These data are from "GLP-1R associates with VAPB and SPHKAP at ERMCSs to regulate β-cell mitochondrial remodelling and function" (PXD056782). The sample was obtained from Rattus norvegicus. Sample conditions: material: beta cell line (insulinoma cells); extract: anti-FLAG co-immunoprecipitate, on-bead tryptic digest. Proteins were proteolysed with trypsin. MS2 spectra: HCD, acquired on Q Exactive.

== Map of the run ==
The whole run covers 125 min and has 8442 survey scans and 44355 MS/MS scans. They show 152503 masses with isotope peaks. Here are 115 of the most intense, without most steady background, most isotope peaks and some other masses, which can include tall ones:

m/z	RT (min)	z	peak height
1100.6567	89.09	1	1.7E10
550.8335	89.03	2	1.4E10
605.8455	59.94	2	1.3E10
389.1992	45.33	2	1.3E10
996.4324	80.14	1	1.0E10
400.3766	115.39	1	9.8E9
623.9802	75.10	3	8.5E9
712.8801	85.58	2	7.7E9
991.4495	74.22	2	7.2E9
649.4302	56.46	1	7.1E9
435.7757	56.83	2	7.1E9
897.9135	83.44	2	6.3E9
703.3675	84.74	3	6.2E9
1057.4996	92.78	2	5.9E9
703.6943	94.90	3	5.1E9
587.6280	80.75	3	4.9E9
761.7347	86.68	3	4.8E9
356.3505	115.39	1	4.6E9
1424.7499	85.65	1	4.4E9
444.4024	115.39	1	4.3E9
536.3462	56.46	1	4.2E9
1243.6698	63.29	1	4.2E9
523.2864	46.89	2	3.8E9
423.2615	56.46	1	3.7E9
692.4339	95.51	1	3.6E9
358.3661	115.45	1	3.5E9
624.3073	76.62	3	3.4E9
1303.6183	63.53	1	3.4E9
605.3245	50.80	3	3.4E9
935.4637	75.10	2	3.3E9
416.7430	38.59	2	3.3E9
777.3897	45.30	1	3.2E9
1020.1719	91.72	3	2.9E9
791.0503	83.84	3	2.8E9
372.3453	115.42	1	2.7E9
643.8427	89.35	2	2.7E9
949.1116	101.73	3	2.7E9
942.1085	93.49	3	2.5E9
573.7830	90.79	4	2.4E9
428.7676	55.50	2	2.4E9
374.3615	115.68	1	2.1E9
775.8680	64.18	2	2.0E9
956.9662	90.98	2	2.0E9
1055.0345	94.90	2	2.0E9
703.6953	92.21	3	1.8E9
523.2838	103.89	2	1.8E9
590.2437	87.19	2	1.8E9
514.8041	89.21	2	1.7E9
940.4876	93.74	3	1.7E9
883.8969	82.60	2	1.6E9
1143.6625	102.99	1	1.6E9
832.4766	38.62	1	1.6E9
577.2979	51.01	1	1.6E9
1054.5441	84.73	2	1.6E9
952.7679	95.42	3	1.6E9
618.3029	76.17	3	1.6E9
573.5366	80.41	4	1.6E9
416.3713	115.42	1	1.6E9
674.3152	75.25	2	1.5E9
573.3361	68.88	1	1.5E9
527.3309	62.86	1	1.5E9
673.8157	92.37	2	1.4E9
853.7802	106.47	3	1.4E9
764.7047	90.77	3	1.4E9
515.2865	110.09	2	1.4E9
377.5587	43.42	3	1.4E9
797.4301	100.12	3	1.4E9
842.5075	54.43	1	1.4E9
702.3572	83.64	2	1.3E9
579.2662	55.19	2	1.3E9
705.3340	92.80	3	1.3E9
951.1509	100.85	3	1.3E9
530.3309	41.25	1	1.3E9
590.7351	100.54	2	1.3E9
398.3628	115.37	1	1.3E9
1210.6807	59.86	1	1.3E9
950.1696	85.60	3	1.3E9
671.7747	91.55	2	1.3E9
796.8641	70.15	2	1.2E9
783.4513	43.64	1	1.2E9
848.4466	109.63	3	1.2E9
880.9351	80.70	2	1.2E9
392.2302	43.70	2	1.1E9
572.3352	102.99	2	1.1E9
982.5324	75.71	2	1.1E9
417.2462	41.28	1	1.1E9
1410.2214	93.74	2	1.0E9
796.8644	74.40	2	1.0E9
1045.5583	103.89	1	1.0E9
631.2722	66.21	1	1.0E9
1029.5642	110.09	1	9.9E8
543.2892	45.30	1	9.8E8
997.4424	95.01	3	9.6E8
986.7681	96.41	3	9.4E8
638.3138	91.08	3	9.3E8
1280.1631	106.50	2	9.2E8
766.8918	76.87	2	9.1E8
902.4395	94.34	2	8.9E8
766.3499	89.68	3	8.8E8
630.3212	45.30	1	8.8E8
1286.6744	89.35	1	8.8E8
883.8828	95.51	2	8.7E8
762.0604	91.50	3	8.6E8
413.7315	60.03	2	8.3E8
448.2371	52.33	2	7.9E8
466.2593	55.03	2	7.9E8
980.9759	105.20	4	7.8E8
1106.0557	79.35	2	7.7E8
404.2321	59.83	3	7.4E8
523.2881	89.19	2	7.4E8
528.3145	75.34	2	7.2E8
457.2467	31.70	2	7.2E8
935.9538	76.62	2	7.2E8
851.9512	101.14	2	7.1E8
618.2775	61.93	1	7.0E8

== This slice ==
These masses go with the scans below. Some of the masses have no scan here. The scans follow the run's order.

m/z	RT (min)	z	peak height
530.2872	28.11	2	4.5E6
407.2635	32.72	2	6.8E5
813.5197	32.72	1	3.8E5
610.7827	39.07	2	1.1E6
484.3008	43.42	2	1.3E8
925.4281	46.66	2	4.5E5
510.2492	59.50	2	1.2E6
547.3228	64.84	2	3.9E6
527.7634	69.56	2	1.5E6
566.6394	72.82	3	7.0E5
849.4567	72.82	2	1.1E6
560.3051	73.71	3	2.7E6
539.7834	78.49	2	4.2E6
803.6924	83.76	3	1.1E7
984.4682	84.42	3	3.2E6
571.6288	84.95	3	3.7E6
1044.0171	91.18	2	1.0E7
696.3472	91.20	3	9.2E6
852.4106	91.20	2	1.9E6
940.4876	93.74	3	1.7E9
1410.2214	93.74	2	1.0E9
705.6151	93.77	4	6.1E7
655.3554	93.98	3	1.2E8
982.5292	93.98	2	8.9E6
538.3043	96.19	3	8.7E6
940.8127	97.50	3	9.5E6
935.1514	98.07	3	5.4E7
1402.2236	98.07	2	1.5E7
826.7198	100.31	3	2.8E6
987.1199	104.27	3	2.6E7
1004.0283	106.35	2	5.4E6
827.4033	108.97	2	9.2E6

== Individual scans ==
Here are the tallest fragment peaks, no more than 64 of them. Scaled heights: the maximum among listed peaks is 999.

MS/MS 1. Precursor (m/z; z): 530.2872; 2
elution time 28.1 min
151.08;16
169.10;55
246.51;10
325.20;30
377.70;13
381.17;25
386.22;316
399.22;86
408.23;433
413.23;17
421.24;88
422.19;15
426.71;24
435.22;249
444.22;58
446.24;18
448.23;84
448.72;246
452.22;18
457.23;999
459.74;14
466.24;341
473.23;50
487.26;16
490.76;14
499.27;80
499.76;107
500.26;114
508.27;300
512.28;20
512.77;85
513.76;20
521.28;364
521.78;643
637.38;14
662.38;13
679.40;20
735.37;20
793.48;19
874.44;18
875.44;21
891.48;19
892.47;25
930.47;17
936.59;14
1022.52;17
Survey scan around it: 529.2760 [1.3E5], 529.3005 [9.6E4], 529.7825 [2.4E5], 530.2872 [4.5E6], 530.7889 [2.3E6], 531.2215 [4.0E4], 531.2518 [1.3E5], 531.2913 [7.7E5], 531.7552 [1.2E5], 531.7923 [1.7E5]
Candidate: APRPTRPDK with a sodium ion in place of a proton (+21.982 Da) (unlocalised)
ID confidence: very likely, 90%
Identified fragments: 151.08: b2-18; 169.10: b2; 325.20: b3; 381.17: y3; 446.24: y7^2; 448.23: b8-18^2; 448.72: b8-17^2; 457.23: b8^2; 521.28: precursor-18^2; 521.78: precursor-17^2; 679.40: b6; 735.37: y6; 874.44: y7-17; 891.48: y7

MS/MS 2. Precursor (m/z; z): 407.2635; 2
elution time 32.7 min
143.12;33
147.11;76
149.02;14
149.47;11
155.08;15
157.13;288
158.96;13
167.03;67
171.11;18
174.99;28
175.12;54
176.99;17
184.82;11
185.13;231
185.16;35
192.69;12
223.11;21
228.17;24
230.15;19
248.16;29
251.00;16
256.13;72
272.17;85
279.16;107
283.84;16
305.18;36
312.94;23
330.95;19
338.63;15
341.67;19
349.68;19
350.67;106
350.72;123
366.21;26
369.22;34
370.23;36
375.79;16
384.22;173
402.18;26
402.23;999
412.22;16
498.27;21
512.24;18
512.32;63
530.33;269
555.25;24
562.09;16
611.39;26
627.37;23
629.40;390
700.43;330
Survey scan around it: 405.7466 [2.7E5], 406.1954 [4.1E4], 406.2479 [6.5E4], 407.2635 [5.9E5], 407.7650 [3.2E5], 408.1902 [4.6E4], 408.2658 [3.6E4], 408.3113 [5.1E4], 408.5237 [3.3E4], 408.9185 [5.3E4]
Candidate: LAVKPGTK
ID confidence: near certain, 99%
Identified fragments: 143.12: int. AV-28; 147.11: y1; 155.08: int. PG; 157.13: a2; 171.11: int. AV; 185.13: b2; 228.17: int. VK; 230.15: y2-18; 248.16: y2; 256.13: int. PGT; 305.18: y3; 350.72: y7^2; 384.22: y4-18; 402.23: y4; 512.32: y5-18; 530.33: y5; 611.39: y6-18; 629.40: y6; 700.43: y7

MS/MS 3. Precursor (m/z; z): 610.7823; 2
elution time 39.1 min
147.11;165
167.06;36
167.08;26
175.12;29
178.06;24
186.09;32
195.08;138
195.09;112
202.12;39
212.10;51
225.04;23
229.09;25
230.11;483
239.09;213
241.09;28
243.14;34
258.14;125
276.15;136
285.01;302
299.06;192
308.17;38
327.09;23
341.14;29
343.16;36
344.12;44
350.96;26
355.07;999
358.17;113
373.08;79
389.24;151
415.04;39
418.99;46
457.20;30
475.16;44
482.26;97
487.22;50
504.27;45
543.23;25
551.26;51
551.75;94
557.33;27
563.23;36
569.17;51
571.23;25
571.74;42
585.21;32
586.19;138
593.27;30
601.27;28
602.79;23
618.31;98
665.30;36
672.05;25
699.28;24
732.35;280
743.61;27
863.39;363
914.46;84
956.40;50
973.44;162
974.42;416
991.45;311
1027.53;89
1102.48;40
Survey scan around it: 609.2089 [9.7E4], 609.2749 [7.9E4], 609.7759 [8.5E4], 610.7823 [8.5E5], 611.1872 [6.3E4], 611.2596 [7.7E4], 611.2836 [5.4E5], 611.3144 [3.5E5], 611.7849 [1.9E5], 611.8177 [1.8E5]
Candidate: TQQMNNDLEK
ID confidence: near certain, 99%
Identified fragments: 147.11: y1; 202.12: a2; 212.10: b2-18; 229.09: int. NN; 230.11: b2; 243.14: int. LE; 258.14: y2-18; 276.15: y2; 341.14: b3-17; 343.16: int. NDL; 344.12: int. NND; 358.17: b3; 389.24: y3; 457.20: int. NNDL; 475.16: int. MNND; 487.22: y8-18^2; 504.27: y4; 551.26: y9-18^2; 618.31: y5; 699.28: b6-18; 732.35: y6; 863.39: y7; 973.44: y8-18; 974.42: y8-17; 991.45: y8; 1102.48: y9-17

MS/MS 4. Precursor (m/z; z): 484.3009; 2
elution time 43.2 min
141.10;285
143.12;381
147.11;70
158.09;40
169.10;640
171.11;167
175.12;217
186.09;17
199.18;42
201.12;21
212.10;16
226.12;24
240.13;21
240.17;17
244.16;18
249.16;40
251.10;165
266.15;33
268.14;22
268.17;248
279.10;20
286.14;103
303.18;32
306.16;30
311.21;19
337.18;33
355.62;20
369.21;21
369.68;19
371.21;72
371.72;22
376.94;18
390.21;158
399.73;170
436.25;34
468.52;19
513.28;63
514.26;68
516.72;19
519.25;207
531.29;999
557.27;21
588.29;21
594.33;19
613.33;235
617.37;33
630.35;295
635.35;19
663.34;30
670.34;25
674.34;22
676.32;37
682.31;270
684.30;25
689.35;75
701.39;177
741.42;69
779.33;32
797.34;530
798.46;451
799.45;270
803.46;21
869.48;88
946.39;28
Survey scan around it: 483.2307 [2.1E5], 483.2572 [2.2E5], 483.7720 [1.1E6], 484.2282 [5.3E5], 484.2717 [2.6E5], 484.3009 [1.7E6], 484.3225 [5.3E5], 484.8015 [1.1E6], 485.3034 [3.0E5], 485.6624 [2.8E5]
Candidate: unknown

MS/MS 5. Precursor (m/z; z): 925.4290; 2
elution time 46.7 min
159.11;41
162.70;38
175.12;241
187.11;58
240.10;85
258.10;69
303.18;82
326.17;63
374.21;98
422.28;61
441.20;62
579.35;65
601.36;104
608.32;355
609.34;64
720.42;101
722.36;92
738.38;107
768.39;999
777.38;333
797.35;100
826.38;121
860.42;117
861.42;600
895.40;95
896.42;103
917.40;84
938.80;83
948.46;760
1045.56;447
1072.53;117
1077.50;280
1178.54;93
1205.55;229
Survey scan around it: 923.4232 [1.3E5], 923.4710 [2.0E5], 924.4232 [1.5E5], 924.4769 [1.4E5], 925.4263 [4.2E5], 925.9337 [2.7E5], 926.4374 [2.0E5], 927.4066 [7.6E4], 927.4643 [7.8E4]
Candidate: SVASGGWQEPENPHAQR
ID confidence: near certain, 99%
Identified fragments: 159.11: a2; 175.12: y1; 187.11: b2; 303.18: y2; 374.21: y3; 441.20: b6-18; 608.32: y5; 722.36: y6; 948.46: y8; 1077.50: y9; 1205.55: y10

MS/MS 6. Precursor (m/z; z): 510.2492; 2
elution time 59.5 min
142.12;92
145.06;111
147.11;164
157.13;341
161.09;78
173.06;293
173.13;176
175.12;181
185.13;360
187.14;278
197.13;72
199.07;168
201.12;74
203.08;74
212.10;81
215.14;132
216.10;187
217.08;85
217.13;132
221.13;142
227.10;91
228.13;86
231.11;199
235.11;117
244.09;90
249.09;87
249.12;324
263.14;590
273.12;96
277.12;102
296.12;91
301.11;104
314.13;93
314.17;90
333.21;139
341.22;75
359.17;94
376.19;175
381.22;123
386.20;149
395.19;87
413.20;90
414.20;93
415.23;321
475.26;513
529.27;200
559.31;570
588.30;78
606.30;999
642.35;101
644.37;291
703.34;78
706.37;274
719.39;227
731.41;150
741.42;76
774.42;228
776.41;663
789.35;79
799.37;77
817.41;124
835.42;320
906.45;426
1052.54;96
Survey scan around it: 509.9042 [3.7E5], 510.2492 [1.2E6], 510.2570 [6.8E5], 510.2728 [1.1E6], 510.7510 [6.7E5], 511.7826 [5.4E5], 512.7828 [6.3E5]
Candidate: N[Deamidated]GAGLMVNSR
ID confidence: near certain, 98%
Identified fragments: 145.06: a2; 173.06: b2; 175.12: y1; 216.10: a3; 244.09: b3; 273.12: a4; 301.11: b4; 359.17: y3-17; 376.19: y3; 386.20: a5; 414.20: b5; 475.26: y4; 606.30: y5; 719.39: y6; 776.41: y7

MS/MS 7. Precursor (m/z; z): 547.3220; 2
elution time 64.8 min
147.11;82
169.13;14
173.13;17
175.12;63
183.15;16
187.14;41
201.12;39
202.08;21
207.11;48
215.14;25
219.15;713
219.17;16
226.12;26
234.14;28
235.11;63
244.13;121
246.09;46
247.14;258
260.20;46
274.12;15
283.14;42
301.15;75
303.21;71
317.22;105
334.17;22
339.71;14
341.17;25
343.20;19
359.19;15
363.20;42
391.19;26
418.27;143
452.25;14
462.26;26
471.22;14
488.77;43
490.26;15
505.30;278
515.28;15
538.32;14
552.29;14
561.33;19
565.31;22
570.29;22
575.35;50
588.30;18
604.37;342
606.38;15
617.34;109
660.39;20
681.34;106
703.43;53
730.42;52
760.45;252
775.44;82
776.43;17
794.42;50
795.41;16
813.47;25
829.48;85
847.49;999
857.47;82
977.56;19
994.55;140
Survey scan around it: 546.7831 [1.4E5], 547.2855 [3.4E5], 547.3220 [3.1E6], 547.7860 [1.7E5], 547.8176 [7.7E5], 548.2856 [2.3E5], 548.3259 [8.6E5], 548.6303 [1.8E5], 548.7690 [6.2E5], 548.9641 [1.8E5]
Candidate: unassigned

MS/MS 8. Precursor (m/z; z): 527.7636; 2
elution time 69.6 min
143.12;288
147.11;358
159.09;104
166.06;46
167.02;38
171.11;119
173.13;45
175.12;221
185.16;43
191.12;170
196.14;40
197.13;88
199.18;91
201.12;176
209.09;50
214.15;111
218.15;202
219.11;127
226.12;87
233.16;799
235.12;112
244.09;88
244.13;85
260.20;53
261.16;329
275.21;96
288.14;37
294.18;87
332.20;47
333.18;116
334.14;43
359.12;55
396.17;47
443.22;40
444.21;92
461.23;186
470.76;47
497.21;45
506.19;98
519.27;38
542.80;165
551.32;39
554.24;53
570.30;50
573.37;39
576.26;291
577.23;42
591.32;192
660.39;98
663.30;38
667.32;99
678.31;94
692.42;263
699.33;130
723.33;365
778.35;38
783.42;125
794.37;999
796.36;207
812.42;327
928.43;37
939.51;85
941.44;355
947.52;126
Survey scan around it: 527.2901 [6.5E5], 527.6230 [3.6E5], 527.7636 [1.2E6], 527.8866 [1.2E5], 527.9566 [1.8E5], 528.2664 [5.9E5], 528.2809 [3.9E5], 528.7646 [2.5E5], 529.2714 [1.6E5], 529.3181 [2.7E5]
Candidate: IFAFDQDAK
ID confidence: near certain, 99%
Identified fragments: 147.11: y1; 191.12: int. FA-28; 201.12: y2-17; 218.15: y2; 219.11: int. FA; 233.16: a2; 244.09: int. DQ; 261.16: b2; 332.20: b3; 333.18: y3; 334.14: int. AFD; 359.12: int. DQD; 443.22: y4-18; 444.21: y4-17; 461.23: y4; 506.19: int. FDQD; 576.26: y5; 723.33: y6; 794.37: y7; 941.44: y8

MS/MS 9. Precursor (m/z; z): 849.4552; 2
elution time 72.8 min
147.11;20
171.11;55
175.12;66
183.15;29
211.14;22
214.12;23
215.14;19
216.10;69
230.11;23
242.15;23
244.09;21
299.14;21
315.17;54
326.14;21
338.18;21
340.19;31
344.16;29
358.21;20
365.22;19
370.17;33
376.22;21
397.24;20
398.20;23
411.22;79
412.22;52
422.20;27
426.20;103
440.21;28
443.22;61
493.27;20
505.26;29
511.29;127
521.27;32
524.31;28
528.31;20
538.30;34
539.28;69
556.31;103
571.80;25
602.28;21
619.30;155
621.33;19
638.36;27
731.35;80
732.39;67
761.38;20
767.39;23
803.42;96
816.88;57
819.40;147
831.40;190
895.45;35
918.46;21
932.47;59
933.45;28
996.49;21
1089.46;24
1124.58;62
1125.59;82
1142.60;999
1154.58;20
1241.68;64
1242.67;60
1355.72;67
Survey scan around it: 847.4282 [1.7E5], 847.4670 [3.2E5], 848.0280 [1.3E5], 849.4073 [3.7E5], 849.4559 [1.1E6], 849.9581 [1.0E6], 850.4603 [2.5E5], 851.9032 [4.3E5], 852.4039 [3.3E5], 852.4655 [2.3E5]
Candidate: IGATNVPLEAINEQTK
ID confidence: near certain, 99%
Identified fragments: 147.11: y1; 171.11: b2; 183.15: int. PL-28; 211.14: int. PL; 214.12: int. NV; 216.10: int. TN; 230.11: int. QT; 242.15: b3; 244.09: int. NE; 315.17: int. TNV; 340.19: int. PLE; 344.16: int. GATN; 358.21: y3-18; 376.22: y3; 411.22: int. PLEA; 412.22: int. TNVP; 440.21: b5-17; 505.26: y4; 524.31: int. PLEAI; 528.31: a6; 538.30: b6-18; 539.28: b6-17; 556.31: b6; 571.80: y10^2; 602.28: y5-17; 619.30: y5; 621.33: y11^2; 732.39: y6; 803.42: y7; 932.47: y8; 1124.58: y10-18; 1125.59: y10-17; 1142.60: y10; 1241.68: y11; 1355.72: y12

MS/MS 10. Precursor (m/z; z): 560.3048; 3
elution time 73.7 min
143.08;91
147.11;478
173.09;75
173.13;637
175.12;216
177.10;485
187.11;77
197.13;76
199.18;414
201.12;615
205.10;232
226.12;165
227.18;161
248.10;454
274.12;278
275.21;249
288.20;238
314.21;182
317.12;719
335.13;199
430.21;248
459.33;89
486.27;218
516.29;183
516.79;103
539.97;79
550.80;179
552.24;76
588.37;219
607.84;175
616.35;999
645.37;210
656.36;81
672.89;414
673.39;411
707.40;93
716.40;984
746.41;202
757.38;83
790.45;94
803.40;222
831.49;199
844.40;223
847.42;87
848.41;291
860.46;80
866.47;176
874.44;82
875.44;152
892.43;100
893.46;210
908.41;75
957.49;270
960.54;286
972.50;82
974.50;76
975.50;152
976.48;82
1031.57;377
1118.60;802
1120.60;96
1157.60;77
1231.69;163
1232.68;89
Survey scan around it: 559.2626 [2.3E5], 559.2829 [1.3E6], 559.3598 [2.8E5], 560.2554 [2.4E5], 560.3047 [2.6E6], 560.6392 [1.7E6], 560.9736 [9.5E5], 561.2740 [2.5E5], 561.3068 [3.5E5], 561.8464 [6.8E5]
Candidate: [Carbamyl]-GFSLLSAEDKEALKK
ID confidence: likely, 75%
Could also be: other [long shot, 25%]
Identified fragments: 147.11: y1; 173.13: int. SL-28; 199.18: int. LL-28; 201.12: int. SL; 227.18: int. LL; 248.10: b2; 275.21: y2; 314.21: int. SLL; 317.12: b3-18; 335.13: b3; 430.21: b4-18; 459.33: y4; 516.29: y9^2; 550.80: y10-18^2; 588.37: y5; 616.35: y11^2; 672.89: y12^2; 707.40: y13-18^2; 716.40: y13^2; 831.49: y7; 848.41: b8; 960.54: y8; 1031.57: y9; 1118.60: y10; 1231.69: y11

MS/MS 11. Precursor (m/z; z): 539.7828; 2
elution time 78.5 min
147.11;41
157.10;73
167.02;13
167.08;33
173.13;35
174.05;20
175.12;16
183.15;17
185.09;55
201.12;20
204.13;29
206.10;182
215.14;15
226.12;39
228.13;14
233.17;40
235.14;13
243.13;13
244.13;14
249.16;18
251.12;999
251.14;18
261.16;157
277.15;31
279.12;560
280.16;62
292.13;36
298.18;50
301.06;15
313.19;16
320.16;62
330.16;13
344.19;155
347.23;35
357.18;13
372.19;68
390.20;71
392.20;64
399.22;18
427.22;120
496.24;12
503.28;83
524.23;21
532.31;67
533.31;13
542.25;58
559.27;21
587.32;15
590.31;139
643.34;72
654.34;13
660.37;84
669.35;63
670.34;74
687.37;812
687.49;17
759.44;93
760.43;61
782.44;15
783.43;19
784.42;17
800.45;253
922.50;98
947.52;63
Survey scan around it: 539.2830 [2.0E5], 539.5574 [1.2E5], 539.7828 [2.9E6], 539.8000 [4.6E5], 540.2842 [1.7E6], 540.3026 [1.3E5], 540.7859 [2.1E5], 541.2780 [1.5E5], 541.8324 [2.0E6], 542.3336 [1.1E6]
Candidate: MFLPSLENK
ID confidence: near certain, 99%
Identified fragments: 147.11: y1; 157.10: int. PS-28; 167.08: int. PS-18; 173.13: int. SL-28; 185.09: int. PS; 201.12: int. SL; 215.14: int. LE-28; 243.13: int. LE; 244.13: y2-17; 251.12: a2; 261.16: y2; 279.12: b2; 280.16: int. LPS-18; 298.18: int. LPS; 330.16: int. SLE; 344.19: y6^2; 357.18: int. LEN; 372.19: y3-18; 390.20: y3; 392.20: b3; 427.22: int. PSLE; 503.28: y4; 590.31: y5; 670.34: y6-17; 687.37: y6; 782.44: y7-18; 783.43: y7-17; 800.45: y7; 947.52: y8

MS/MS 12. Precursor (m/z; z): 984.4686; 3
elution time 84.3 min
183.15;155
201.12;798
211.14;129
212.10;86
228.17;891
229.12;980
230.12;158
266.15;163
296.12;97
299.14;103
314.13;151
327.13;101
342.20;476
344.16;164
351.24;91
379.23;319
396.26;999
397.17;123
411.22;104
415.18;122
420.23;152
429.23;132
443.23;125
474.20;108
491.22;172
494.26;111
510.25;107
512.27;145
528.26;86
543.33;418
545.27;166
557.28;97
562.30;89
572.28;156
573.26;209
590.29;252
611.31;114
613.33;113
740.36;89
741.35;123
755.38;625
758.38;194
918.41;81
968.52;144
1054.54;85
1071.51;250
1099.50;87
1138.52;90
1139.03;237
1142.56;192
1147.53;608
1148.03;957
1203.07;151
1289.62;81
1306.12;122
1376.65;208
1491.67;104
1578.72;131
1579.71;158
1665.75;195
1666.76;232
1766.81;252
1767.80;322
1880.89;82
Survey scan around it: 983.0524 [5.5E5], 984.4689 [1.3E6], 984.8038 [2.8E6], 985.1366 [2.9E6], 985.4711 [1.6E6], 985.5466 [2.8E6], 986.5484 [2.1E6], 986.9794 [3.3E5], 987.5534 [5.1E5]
Candidate: DLLSTQPSETLTSSDSFASTQPTHSWK
ID confidence: near certain, 99%
Identified fragments: 201.12: a2; 212.10: int. TQ-18; 229.12: b2; 230.12: int. TQ; 296.12: int. PSE-18; 314.13: int. PSE; 342.20: b3; 411.22: b4-18; 415.18: int. PSET; 420.23: y3; 429.23: b4; 512.27: b5-18; 557.28: y4; 755.38: b7; 1071.51: y9; 1138.52: y21-18^2; 1139.03: y21-17^2; 1142.56: y10; 1147.53: y21^2; 1148.03: y21^2 iso1; 1203.07: y22-17^2; 1289.62: y11; 1376.65: y12; 1491.67: y13; 1578.72: y14; 1665.75: y15; 1666.76: y15 iso1; 1766.81: y16; 1767.80: y16 iso1; 1880.89: b18

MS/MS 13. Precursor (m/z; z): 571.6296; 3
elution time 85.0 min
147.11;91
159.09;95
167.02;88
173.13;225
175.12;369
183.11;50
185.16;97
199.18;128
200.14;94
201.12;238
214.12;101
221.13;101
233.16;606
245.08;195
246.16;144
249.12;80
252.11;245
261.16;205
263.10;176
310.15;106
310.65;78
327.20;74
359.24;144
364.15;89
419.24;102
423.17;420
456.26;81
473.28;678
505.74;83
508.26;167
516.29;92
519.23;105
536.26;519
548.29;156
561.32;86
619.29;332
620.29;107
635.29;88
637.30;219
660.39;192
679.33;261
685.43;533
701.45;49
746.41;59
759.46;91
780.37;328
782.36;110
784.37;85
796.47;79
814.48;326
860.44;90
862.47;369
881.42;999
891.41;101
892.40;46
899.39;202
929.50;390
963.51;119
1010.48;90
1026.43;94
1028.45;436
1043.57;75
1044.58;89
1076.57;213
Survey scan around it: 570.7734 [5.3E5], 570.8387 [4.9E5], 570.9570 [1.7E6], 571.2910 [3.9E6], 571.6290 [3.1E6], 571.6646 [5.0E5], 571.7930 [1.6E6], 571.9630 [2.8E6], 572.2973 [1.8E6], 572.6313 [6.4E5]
Candidate: HNGNITFDEIVNIAR
ID confidence: near certain, 99%
Identified fragments: 175.12: y1; 214.12: int. VN; 221.13: int. TF-28; 245.08: int. DE; 246.16: y2; 249.12: int. TF; 252.11: b2; 263.10: int. FD; 310.15: b6-18^2; 327.20: int. IVN; 359.24: y3; 364.15: int. TFD; 423.17: b4; 456.26: y4-17; 473.28: y4; 508.26: a5; 519.23: b5-17; 536.26: b5; 619.29: b6-18; 637.30: b6; 685.43: y6; 784.37: b7; 796.47: y7-18; 814.48: y7; 929.50: y8; 1028.45: b9; 1076.57: y9

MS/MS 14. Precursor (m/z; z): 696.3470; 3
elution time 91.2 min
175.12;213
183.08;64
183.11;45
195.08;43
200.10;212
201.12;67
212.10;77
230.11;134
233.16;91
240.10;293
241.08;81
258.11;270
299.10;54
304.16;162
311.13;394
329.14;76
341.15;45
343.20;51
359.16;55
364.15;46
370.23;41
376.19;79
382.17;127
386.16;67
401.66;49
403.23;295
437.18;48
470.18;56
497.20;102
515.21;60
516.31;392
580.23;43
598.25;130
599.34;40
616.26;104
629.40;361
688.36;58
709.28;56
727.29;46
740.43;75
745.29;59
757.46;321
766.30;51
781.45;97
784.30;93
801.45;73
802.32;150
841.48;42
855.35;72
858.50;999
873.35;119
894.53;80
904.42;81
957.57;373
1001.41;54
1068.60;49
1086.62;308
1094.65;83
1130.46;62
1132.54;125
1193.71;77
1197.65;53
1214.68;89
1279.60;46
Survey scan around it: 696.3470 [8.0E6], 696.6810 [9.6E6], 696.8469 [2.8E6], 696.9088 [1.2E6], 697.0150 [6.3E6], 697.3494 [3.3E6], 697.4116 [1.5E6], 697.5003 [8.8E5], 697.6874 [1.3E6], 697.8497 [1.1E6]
Candidate: EQAADTEGAQEVTQLLVER
ID confidence: near certain, 99%
Identified fragments: 175.12: y1; 183.11: int. VT-18; 200.10: int. QA; 201.12: int. VT; 230.11: a2; 240.10: b2-18; 241.08: b2-17; 258.11: b2; 304.16: y2; 311.13: b3-18; 329.14: b3; 343.20: int. TQL; 359.16: int. AADT; 370.23: y6-18^2; 382.17: b4-18; 403.23: y3; 497.20: b5-18; 515.21: b5; 516.31: y4; 598.25: b6-18; 616.26: b6; 629.40: y5; 727.29: b7-18; 740.43: y6-17; 757.46: y6; 784.30: b8-18; 802.32: b8; 841.48: y7-17; 855.35: b9-18; 858.50: y7; 873.35: b9; 957.57: y8; 1001.41: b10; 1068.60: y9-18; 1086.62: y9; 1130.46: b11; 1197.65: y10-17; 1214.68: y10
Another precursor seems to contribute: IFDIDEAEEAIK (2+, m/z 696.85): 376.19: b3; 904.42: y8; 1132.54: y10; 1279.60: y11

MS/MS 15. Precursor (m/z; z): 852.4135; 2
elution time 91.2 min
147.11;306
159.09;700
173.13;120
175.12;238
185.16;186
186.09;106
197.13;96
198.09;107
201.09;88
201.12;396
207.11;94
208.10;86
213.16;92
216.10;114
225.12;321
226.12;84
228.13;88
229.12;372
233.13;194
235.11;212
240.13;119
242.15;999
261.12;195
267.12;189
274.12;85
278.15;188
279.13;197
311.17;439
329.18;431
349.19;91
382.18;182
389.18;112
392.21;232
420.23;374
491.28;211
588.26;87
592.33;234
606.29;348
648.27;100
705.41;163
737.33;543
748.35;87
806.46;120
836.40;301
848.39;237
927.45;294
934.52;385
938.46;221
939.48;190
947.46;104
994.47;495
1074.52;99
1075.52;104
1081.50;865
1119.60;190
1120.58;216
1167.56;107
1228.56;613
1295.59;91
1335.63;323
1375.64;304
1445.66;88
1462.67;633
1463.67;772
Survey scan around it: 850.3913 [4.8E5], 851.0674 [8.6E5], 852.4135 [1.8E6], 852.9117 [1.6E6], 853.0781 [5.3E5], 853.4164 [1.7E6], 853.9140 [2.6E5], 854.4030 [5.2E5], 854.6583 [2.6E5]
Candidate: LQSFFSGTVMGEAAMK
ID confidence: near certain, 99%
Identified fragments: 147.11: y1; 173.13: int. TV-28; 198.09: int. QS-18; 201.09: int. EA; 201.12: int. TV; 207.11: int. SF-28; 216.10: int. QS; 225.12: b2-17; 235.11: int. SF; 242.15: b2; 261.12: y2-17; 278.15: y2; 311.17: b3-18; 329.18: b3; 349.19: y3; 382.18: int. SFF; 389.18: int. GTVM; 420.23: y4; 606.29: y6; 737.33: y7; 836.40: y8; 994.47: y10; 1081.50: y11; 1228.56: y12; 1375.64: y13; 1445.66: y14-17; 1462.67: y14; 1463.67: y14 iso1

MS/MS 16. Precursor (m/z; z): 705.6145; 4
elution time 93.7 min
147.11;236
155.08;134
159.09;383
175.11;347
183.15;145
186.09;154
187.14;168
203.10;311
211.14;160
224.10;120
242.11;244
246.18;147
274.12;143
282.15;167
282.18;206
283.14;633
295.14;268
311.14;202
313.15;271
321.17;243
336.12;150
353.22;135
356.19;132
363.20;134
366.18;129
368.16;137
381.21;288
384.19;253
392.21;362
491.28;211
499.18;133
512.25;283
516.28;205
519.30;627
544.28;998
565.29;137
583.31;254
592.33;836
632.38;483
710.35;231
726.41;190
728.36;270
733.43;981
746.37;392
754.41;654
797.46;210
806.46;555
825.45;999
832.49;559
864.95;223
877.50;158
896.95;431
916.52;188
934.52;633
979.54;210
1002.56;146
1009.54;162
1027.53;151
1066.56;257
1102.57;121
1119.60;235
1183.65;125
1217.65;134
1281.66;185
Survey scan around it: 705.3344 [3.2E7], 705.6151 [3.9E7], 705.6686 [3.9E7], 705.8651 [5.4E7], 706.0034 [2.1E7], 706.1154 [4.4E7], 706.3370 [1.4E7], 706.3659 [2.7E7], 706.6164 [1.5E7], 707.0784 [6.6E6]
Candidate: TTPPSVYPLAPGSAAQTNSM[Oxidation]VTLGCLVK
ID confidence: very likely, 90%
Identified fragments: 147.11: y1; 175.11: a2; 203.10: b2; 224.10: int. PGS-18; 242.11: int. PGS; 246.18: y2; 274.12: int. LGC; 282.15: b3-18; 282.18: int. PLA; 313.15: int. APGS; 381.21: int. PPSV; 384.19: int. PGSAA; 512.25: int. PGSAAQ; 519.30: y5; 544.28: int. PPSVY; 565.29: b6-18; 583.31: b6; 632.38: y6; 728.36: b7-18; 733.43: y7; 746.37: b7; 832.49: y8; 864.95: y18-64^2; 896.95: y18^2; 979.54: y9; 1002.56: y10-64; 1009.54: b10-18; 1066.56: y10; 1217.65: y12-64; 1281.66: y12

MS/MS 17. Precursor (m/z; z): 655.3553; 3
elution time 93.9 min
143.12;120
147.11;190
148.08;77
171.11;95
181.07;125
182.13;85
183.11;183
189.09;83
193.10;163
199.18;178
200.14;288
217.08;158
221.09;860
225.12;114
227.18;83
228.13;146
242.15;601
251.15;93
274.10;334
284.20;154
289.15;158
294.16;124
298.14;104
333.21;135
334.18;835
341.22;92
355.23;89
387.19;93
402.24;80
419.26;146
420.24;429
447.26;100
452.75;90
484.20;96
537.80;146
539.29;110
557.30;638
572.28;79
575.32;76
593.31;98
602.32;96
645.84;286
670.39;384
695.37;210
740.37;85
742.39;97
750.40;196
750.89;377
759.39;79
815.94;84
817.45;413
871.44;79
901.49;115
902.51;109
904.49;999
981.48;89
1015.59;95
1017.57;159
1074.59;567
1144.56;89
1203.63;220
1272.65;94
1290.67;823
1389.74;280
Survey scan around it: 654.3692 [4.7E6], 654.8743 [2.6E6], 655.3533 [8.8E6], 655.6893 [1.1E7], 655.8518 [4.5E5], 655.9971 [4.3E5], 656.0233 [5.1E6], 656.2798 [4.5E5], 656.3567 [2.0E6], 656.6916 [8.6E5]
Candidate: YGLLQVSEGLSFLHSSVK
ID confidence: near certain, 99%
Identified fragments: 143.12: int. GL-28; 147.11: y1; 171.11: int. GL; 189.09: int. SE-28; 193.10: a2; 199.18: int. LL-28; 200.14: int. QV-28; 217.08: int. SE; 221.09: b2; 227.18: int. LL; 228.13: int. QV; 242.15: int. LQ; 251.15: int. LH; 274.10: int. SEG; 284.20: int. GLL; 333.21: y3; 334.18: b3; 341.22: int. LQV; 355.23: int. LLQ; 387.19: int. SEGL; 402.24: y4-18; 419.26: a4; 420.24: y4; 447.26: b4; 452.75: y8^2; 537.80: y10^2; 539.29: y5-18; 557.30: y5; 575.32: b5; 602.32: y11^2; 645.84: y12^2; 670.39: y6; 695.37: y13^2; 750.40: y14-18^2; 750.89: y14-17^2; 815.94: y15^2; 817.45: y7; 904.49: y8; 1017.57: y9; 1074.59: y10; 1203.63: y11; 1272.65: y12-18; 1290.67: y12; 1389.74: y13

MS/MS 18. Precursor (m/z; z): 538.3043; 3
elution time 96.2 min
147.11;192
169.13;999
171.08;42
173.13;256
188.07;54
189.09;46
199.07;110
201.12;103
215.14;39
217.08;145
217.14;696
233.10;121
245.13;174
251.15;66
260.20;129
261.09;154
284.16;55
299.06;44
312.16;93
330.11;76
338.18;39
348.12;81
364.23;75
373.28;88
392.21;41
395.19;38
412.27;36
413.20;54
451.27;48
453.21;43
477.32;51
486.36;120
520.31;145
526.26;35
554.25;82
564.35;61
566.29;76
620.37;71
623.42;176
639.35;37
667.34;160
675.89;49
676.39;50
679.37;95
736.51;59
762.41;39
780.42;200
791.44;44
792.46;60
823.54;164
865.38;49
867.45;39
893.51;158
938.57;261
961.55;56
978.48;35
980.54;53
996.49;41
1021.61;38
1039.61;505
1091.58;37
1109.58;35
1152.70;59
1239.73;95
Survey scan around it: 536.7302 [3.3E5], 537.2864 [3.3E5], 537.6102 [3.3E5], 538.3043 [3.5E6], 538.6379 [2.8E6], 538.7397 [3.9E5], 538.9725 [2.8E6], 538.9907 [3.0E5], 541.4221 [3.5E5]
Candidate: LMESITDSLHLLIK
ID confidence: near certain, 99%
Identified fragments: 147.11: y1; 173.13: int. SI-28; 189.09: int. ES-28; 199.07: int. ES-18; 201.12: int. SI; 215.14: int. IT; 217.08: int. ES; 217.14: a2; 233.10: int. ME-28; 245.13: b2; 251.15: int. LH; 260.20: y2; 261.09: int. ME; 330.11: int. MES-18; 338.18: int. SLH; 348.12: int. MES; 364.23: int. LHL; 373.28: y3; 412.27: y7^2; 451.27: int. SLHL; 453.21: int. DSLH; 477.32: int. LHLL; 486.36: y4; 520.31: y9^2; 620.37: y11^2; 623.42: y5; 675.89: y12-18^2; 676.39: y12-18^2 iso1; 736.51: y6; 823.54: y7; 938.57: y8; 1021.61: y9-18; 1039.61: y9; 1152.70: y10; 1239.73: y11

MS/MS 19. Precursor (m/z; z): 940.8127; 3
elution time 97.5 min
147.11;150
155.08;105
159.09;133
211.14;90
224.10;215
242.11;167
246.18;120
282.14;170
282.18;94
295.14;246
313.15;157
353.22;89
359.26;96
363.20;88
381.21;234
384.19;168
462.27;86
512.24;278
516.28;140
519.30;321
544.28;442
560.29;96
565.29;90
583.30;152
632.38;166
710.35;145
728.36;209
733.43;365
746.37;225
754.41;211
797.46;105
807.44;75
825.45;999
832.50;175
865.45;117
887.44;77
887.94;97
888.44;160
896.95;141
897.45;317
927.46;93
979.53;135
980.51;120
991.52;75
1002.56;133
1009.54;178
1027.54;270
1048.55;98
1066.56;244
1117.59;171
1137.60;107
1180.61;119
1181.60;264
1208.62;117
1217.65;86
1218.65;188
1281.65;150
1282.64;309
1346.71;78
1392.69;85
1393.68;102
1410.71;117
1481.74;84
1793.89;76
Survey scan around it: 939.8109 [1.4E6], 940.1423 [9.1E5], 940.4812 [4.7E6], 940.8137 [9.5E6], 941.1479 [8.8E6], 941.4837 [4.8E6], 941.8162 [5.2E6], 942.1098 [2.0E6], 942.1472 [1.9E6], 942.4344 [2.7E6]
Compared with scan 16, the neutral mass is about 0.99 Da heavier. Shared peaks include scan 16's y1, y2, y5, y6, y7, y8, y9 and y10. Shifted by that mass, divided by the ion's charge: scan 16's y12 to 1282.64, y18^2 to 897.45.
Candidate: TTPPSVYPLAPGSAAQTN[Deamidated]SM[Oxidation]VTLGCLVK
ID confidence: likely, 70%
Could also be: TTPPSVYPLAPGSAAQ[Deamidated]TNSM[Oxidation]VTLGCLVK [long shot, 25%]
Positional isomers that this scan does not fully resolve.
Identified fragments (first sequence): 147.11: y1; 155.08: int. PG; 211.14: int. PL; 224.10: int. PGS-18; 242.11: int. PGS; 246.18: y2; 282.14: b3-18; 282.18: int. PLA; 313.15: int. APGS; 359.26: y3; 381.21: int. PPSV; 384.19: int. PGSAA; 462.27: y4; 512.24: int. PGSAAQ; 519.30: y5; 544.28: int. PPSVY; 565.29: b6-18; 583.30: b6; 632.38: y6; 728.36: b7-18; 733.43: y7; 746.37: b7; 832.50: y8; 865.45: y18-64^2; 888.44: y18-18^2; 897.45: y18^2; 979.53: y9; 1002.56: y10-64; 1009.54: b10-18; 1027.54: b10; 1048.55: y10-18; 1066.56: y10; 1117.59: y11-64; 1181.60: y11; 1282.64: y12; 1393.68: y13-17; 1410.71: b15; 1481.74: y14; 1793.89: y18

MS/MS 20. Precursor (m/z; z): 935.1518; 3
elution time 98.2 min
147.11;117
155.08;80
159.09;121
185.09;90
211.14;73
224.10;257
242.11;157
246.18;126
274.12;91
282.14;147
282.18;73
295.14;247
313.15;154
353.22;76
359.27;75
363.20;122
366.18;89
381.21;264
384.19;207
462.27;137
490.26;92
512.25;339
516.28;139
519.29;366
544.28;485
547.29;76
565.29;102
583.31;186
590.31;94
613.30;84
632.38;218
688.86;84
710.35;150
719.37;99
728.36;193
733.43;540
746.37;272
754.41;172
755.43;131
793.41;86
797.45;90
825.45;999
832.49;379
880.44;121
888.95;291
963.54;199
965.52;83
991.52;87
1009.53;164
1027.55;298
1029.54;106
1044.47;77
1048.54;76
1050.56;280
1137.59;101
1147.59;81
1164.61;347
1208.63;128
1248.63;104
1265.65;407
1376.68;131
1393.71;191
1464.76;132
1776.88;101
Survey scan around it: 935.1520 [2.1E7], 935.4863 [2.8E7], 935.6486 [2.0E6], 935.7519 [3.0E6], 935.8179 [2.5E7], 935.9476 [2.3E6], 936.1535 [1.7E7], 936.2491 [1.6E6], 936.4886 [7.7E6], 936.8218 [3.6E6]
Relative to scan 16, this peptide measures about 16.00 Da lighter. Shared peaks include scan 16's b6, b7, y1, y2, y5, y6, y7 and y8. Shifted by that mass, divided by the ion's charge: scan 16's y9 to 963.54, y10 to 1050.56, y12 to 1265.65, y18^2 to 888.95.
Candidate: TTPPSVYPLAPGSAAQTNSMVTLGCLVK
ID confidence: near certain, 99%
Identified fragments: 147.11: y1; 155.08: int. PG; 185.09: b2-18; 211.14: int. PL; 224.10: int. PGS-18; 242.11: int. PGS; 246.18: y2; 274.12: int. LGC; 282.14: b3-18; 282.18: int. PLA; 313.15: int. APGS; 359.27: y3; 381.21: int. PPSV; 384.19: int. PGSAA; 462.27: y4; 512.25: int. PGSAAQ; 519.29: y5; 544.28: int. PPSVY; 565.29: b6-18; 583.31: b6; 632.38: y6; 688.86: y13-17^2; 728.36: b7-18; 733.43: y7; 746.37: b7; 832.49: y8; 880.44: y18-17^2; 888.95: y18^2; 963.54: y9; 1009.53: b10-18; 1027.55: b10; 1029.54: y21^2; 1050.56: y10; 1147.59: y11-17; 1164.61: y11; 1248.63: y12-17; 1265.65: y12; 1376.68: y13-17; 1393.71: y13; 1464.76: y14; 1776.88: y18

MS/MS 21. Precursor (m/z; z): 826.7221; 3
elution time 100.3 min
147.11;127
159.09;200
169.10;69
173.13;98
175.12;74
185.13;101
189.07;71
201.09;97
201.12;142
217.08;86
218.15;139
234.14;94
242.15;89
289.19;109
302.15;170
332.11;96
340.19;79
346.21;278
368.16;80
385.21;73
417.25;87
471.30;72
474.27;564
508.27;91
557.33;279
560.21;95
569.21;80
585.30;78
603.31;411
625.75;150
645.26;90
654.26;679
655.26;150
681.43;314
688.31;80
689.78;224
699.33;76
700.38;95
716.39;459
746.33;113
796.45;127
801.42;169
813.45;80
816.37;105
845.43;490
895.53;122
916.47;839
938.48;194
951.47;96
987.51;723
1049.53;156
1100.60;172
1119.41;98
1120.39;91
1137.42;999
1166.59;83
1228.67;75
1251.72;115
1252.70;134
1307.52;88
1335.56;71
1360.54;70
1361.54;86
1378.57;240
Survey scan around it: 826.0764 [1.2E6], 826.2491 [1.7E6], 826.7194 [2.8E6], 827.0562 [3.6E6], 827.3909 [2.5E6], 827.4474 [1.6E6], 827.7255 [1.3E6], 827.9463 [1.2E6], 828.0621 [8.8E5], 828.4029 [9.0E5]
Candidate: SEDSTK[Carbamyl]DDTDLGALAAEIEGAGAAK
ID confidence: toss-up, 40%
Could also be: [Carbamyl]-SEDSTKDDTDLGALAAEIEGAGAAK [long shot, 5%]; other [toss-up, 55%]
Positional isomers that this scan does not fully resolve.
Identified fragments (first sequence): 147.11: y1; 185.13: int. AL; 201.09: int. AE; 201.12: y2-17; 217.08: b2; 218.15: y2; 242.15: int. LGA; 289.19: y3; 332.11: b3; 346.21: y4; 385.21: int. LAAE; 417.25: y5; 474.27: y6; 560.21: b10-18^2; 603.31: y7; 625.75: b11^2; 645.26: b12-18^2; 654.26: b12^2; 689.78: b13^2; 716.39: y8; 746.33: b14^2; 845.43: y9; 916.47: y10; 987.51: y11; 1100.60: y12; 1119.41: b10-18; 1120.39: b10-17; 1137.42: b10; 1307.52: b12; 1360.54: b13-18; 1361.54: b13-18 iso1; 1378.57: b13

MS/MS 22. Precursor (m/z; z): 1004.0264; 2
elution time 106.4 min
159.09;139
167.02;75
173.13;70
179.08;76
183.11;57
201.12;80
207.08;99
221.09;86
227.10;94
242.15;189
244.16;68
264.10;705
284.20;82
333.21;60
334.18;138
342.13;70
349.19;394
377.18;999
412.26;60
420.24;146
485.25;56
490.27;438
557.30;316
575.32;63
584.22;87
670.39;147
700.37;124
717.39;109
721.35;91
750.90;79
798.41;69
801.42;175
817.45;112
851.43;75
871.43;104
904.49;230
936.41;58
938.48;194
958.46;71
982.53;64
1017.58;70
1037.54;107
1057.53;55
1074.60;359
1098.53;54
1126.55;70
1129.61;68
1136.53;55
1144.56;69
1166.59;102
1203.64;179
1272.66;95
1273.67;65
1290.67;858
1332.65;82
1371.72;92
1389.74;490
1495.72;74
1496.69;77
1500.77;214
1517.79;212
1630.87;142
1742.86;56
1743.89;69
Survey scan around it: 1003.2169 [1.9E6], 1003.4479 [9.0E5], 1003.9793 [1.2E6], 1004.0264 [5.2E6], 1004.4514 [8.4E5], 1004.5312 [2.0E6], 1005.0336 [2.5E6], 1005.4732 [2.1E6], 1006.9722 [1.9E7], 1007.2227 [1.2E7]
Compared with scan 17, this peptide measures about 42.99 Da heavier. The peaks in common include scan 17's y6, y7, y8, y9, y10, y11, y12 and y13. Shifted by that mass: that scan's b4 to 490.27.
Candidate: [Carbamyl]-YGLLQVSEGLSFLHSSVK
ID confidence: very likely, 85%
Could also be: other [long shot, 15%]
Identified fragments: 173.13: int. LS-28; 179.08: a1; 183.11: int. LS-18; 201.12: int. LS; 207.08: b1; 242.15: int. LQ; 264.10: b2; 284.20: int. GLL; 333.21: y3; 349.19: a3; 377.18: b3; 412.26: int. GLLQ; 420.24: y4; 485.25: int. SFLH; 490.27: b4; 557.30: y5; 670.39: y6; 700.37: b6-17; 717.39: b6; 750.90: y14-17^2; 817.45: y7; 904.49: y8; 1017.58: y9; 1074.60: y10; 1203.64: y11; 1272.66: y12-18; 1290.67: y12; 1371.72: y13-18; 1389.74: y13; 1500.77: y14-17; 1517.79: y14; 1630.87: y15

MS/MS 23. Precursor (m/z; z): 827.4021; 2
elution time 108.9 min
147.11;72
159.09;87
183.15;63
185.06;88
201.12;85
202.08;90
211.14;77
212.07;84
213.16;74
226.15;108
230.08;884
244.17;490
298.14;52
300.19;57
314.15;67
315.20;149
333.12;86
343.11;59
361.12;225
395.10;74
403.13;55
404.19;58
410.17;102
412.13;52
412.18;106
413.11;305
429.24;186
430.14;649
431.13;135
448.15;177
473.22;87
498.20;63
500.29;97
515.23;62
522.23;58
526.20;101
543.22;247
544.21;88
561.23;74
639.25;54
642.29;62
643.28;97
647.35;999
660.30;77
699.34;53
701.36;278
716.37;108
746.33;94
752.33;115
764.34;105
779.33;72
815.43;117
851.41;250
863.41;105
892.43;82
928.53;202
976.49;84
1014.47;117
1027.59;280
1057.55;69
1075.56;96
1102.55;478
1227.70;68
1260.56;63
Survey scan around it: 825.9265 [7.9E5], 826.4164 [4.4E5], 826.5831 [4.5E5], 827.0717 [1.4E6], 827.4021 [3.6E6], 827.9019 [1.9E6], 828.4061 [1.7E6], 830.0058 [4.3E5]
Candidate: DNMSIVLVC[Dioxidation]FANAPK
ID confidence: very likely, 90%
Identified fragments: 147.11: y1; 201.12: int. SI; 202.08: a2; 212.07: b2-18; 213.16: int. IV; 226.15: y2-18; 230.08: b2; 244.17: y2; 300.19: int. SIV; 315.20: y3; 333.12: a3; 343.11: b3-18; 361.12: b3; 404.19: int. FANA; 429.24: y4; 430.14: b4-18; 448.15: b4; 500.29: y5; 543.22: b5-18; 561.23: b5; 642.29: b6-18; 643.28: b6-17; 647.35: y6; 660.30: b6

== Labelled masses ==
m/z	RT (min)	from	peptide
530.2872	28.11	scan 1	APRPTRPDK with a sodium ion in place of a proton (+21.982 Da); the site is not settled
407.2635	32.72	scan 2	LAVKPGTK
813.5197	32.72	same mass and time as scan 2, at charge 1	LAVKPGTK
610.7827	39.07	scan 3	TQQMNNDLEK
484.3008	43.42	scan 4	unknown
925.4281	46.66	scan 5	SVASGGWQEPENPHAQR
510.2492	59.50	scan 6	N[Deamidated]GAGLMVNSR
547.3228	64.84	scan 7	unknown
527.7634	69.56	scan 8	IFAFDQDAK
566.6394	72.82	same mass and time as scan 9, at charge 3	IGATNVPLEAINEQTK
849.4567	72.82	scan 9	IGATNVPLEAINEQTK
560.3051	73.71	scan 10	[Carbamyl]-GFSLLSAEDKEALKK (uncertain)
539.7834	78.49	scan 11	MFLPSLENK
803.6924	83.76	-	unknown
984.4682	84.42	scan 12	DLLSTQPSETLTSSDSFASTQPTHSWK
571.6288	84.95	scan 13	HNGNITFDEIVNIAR
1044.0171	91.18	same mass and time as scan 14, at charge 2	EQAADTEGAQEVTQLLVER
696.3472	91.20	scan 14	EQAADTEGAQEVTQLLVER
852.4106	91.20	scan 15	LQSFFSGTVMGEAAMK
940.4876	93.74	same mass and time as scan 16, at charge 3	TTPPSVYPLAPGSAAQTNSM[Oxidation]VTLGCLVK
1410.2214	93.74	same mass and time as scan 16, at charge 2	TTPPSVYPLAPGSAAQTNSM[Oxidation]VTLGCLVK
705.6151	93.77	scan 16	TTPPSVYPLAPGSAAQTNSM[Oxidation]VTLGCLVK
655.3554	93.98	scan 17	YGLLQVSEGLSFLHSSVK
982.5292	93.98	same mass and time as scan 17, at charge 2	YGLLQVSEGLSFLHSSVK
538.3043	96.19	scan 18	LMESITDSLHLLIK
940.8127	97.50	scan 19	TTPPSVYPLAPGSAAQTN[Deamidated]SM[Oxidation]VTLGCLVK (site uncertain)
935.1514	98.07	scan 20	TTPPSVYPLAPGSAAQTNSMVTLGCLVK
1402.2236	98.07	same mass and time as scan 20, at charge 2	TTPPSVYPLAPGSAAQTNSMVTLGCLVK
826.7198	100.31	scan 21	SEDSTK[Carbamyl]DDTDLGALAAEIEGAGAAK (only a guess)
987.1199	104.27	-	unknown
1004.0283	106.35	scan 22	[Carbamyl]-YGLLQVSEGLSFLHSSVK
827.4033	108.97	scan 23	DNMSIVLVC[Dioxidation]FANAPK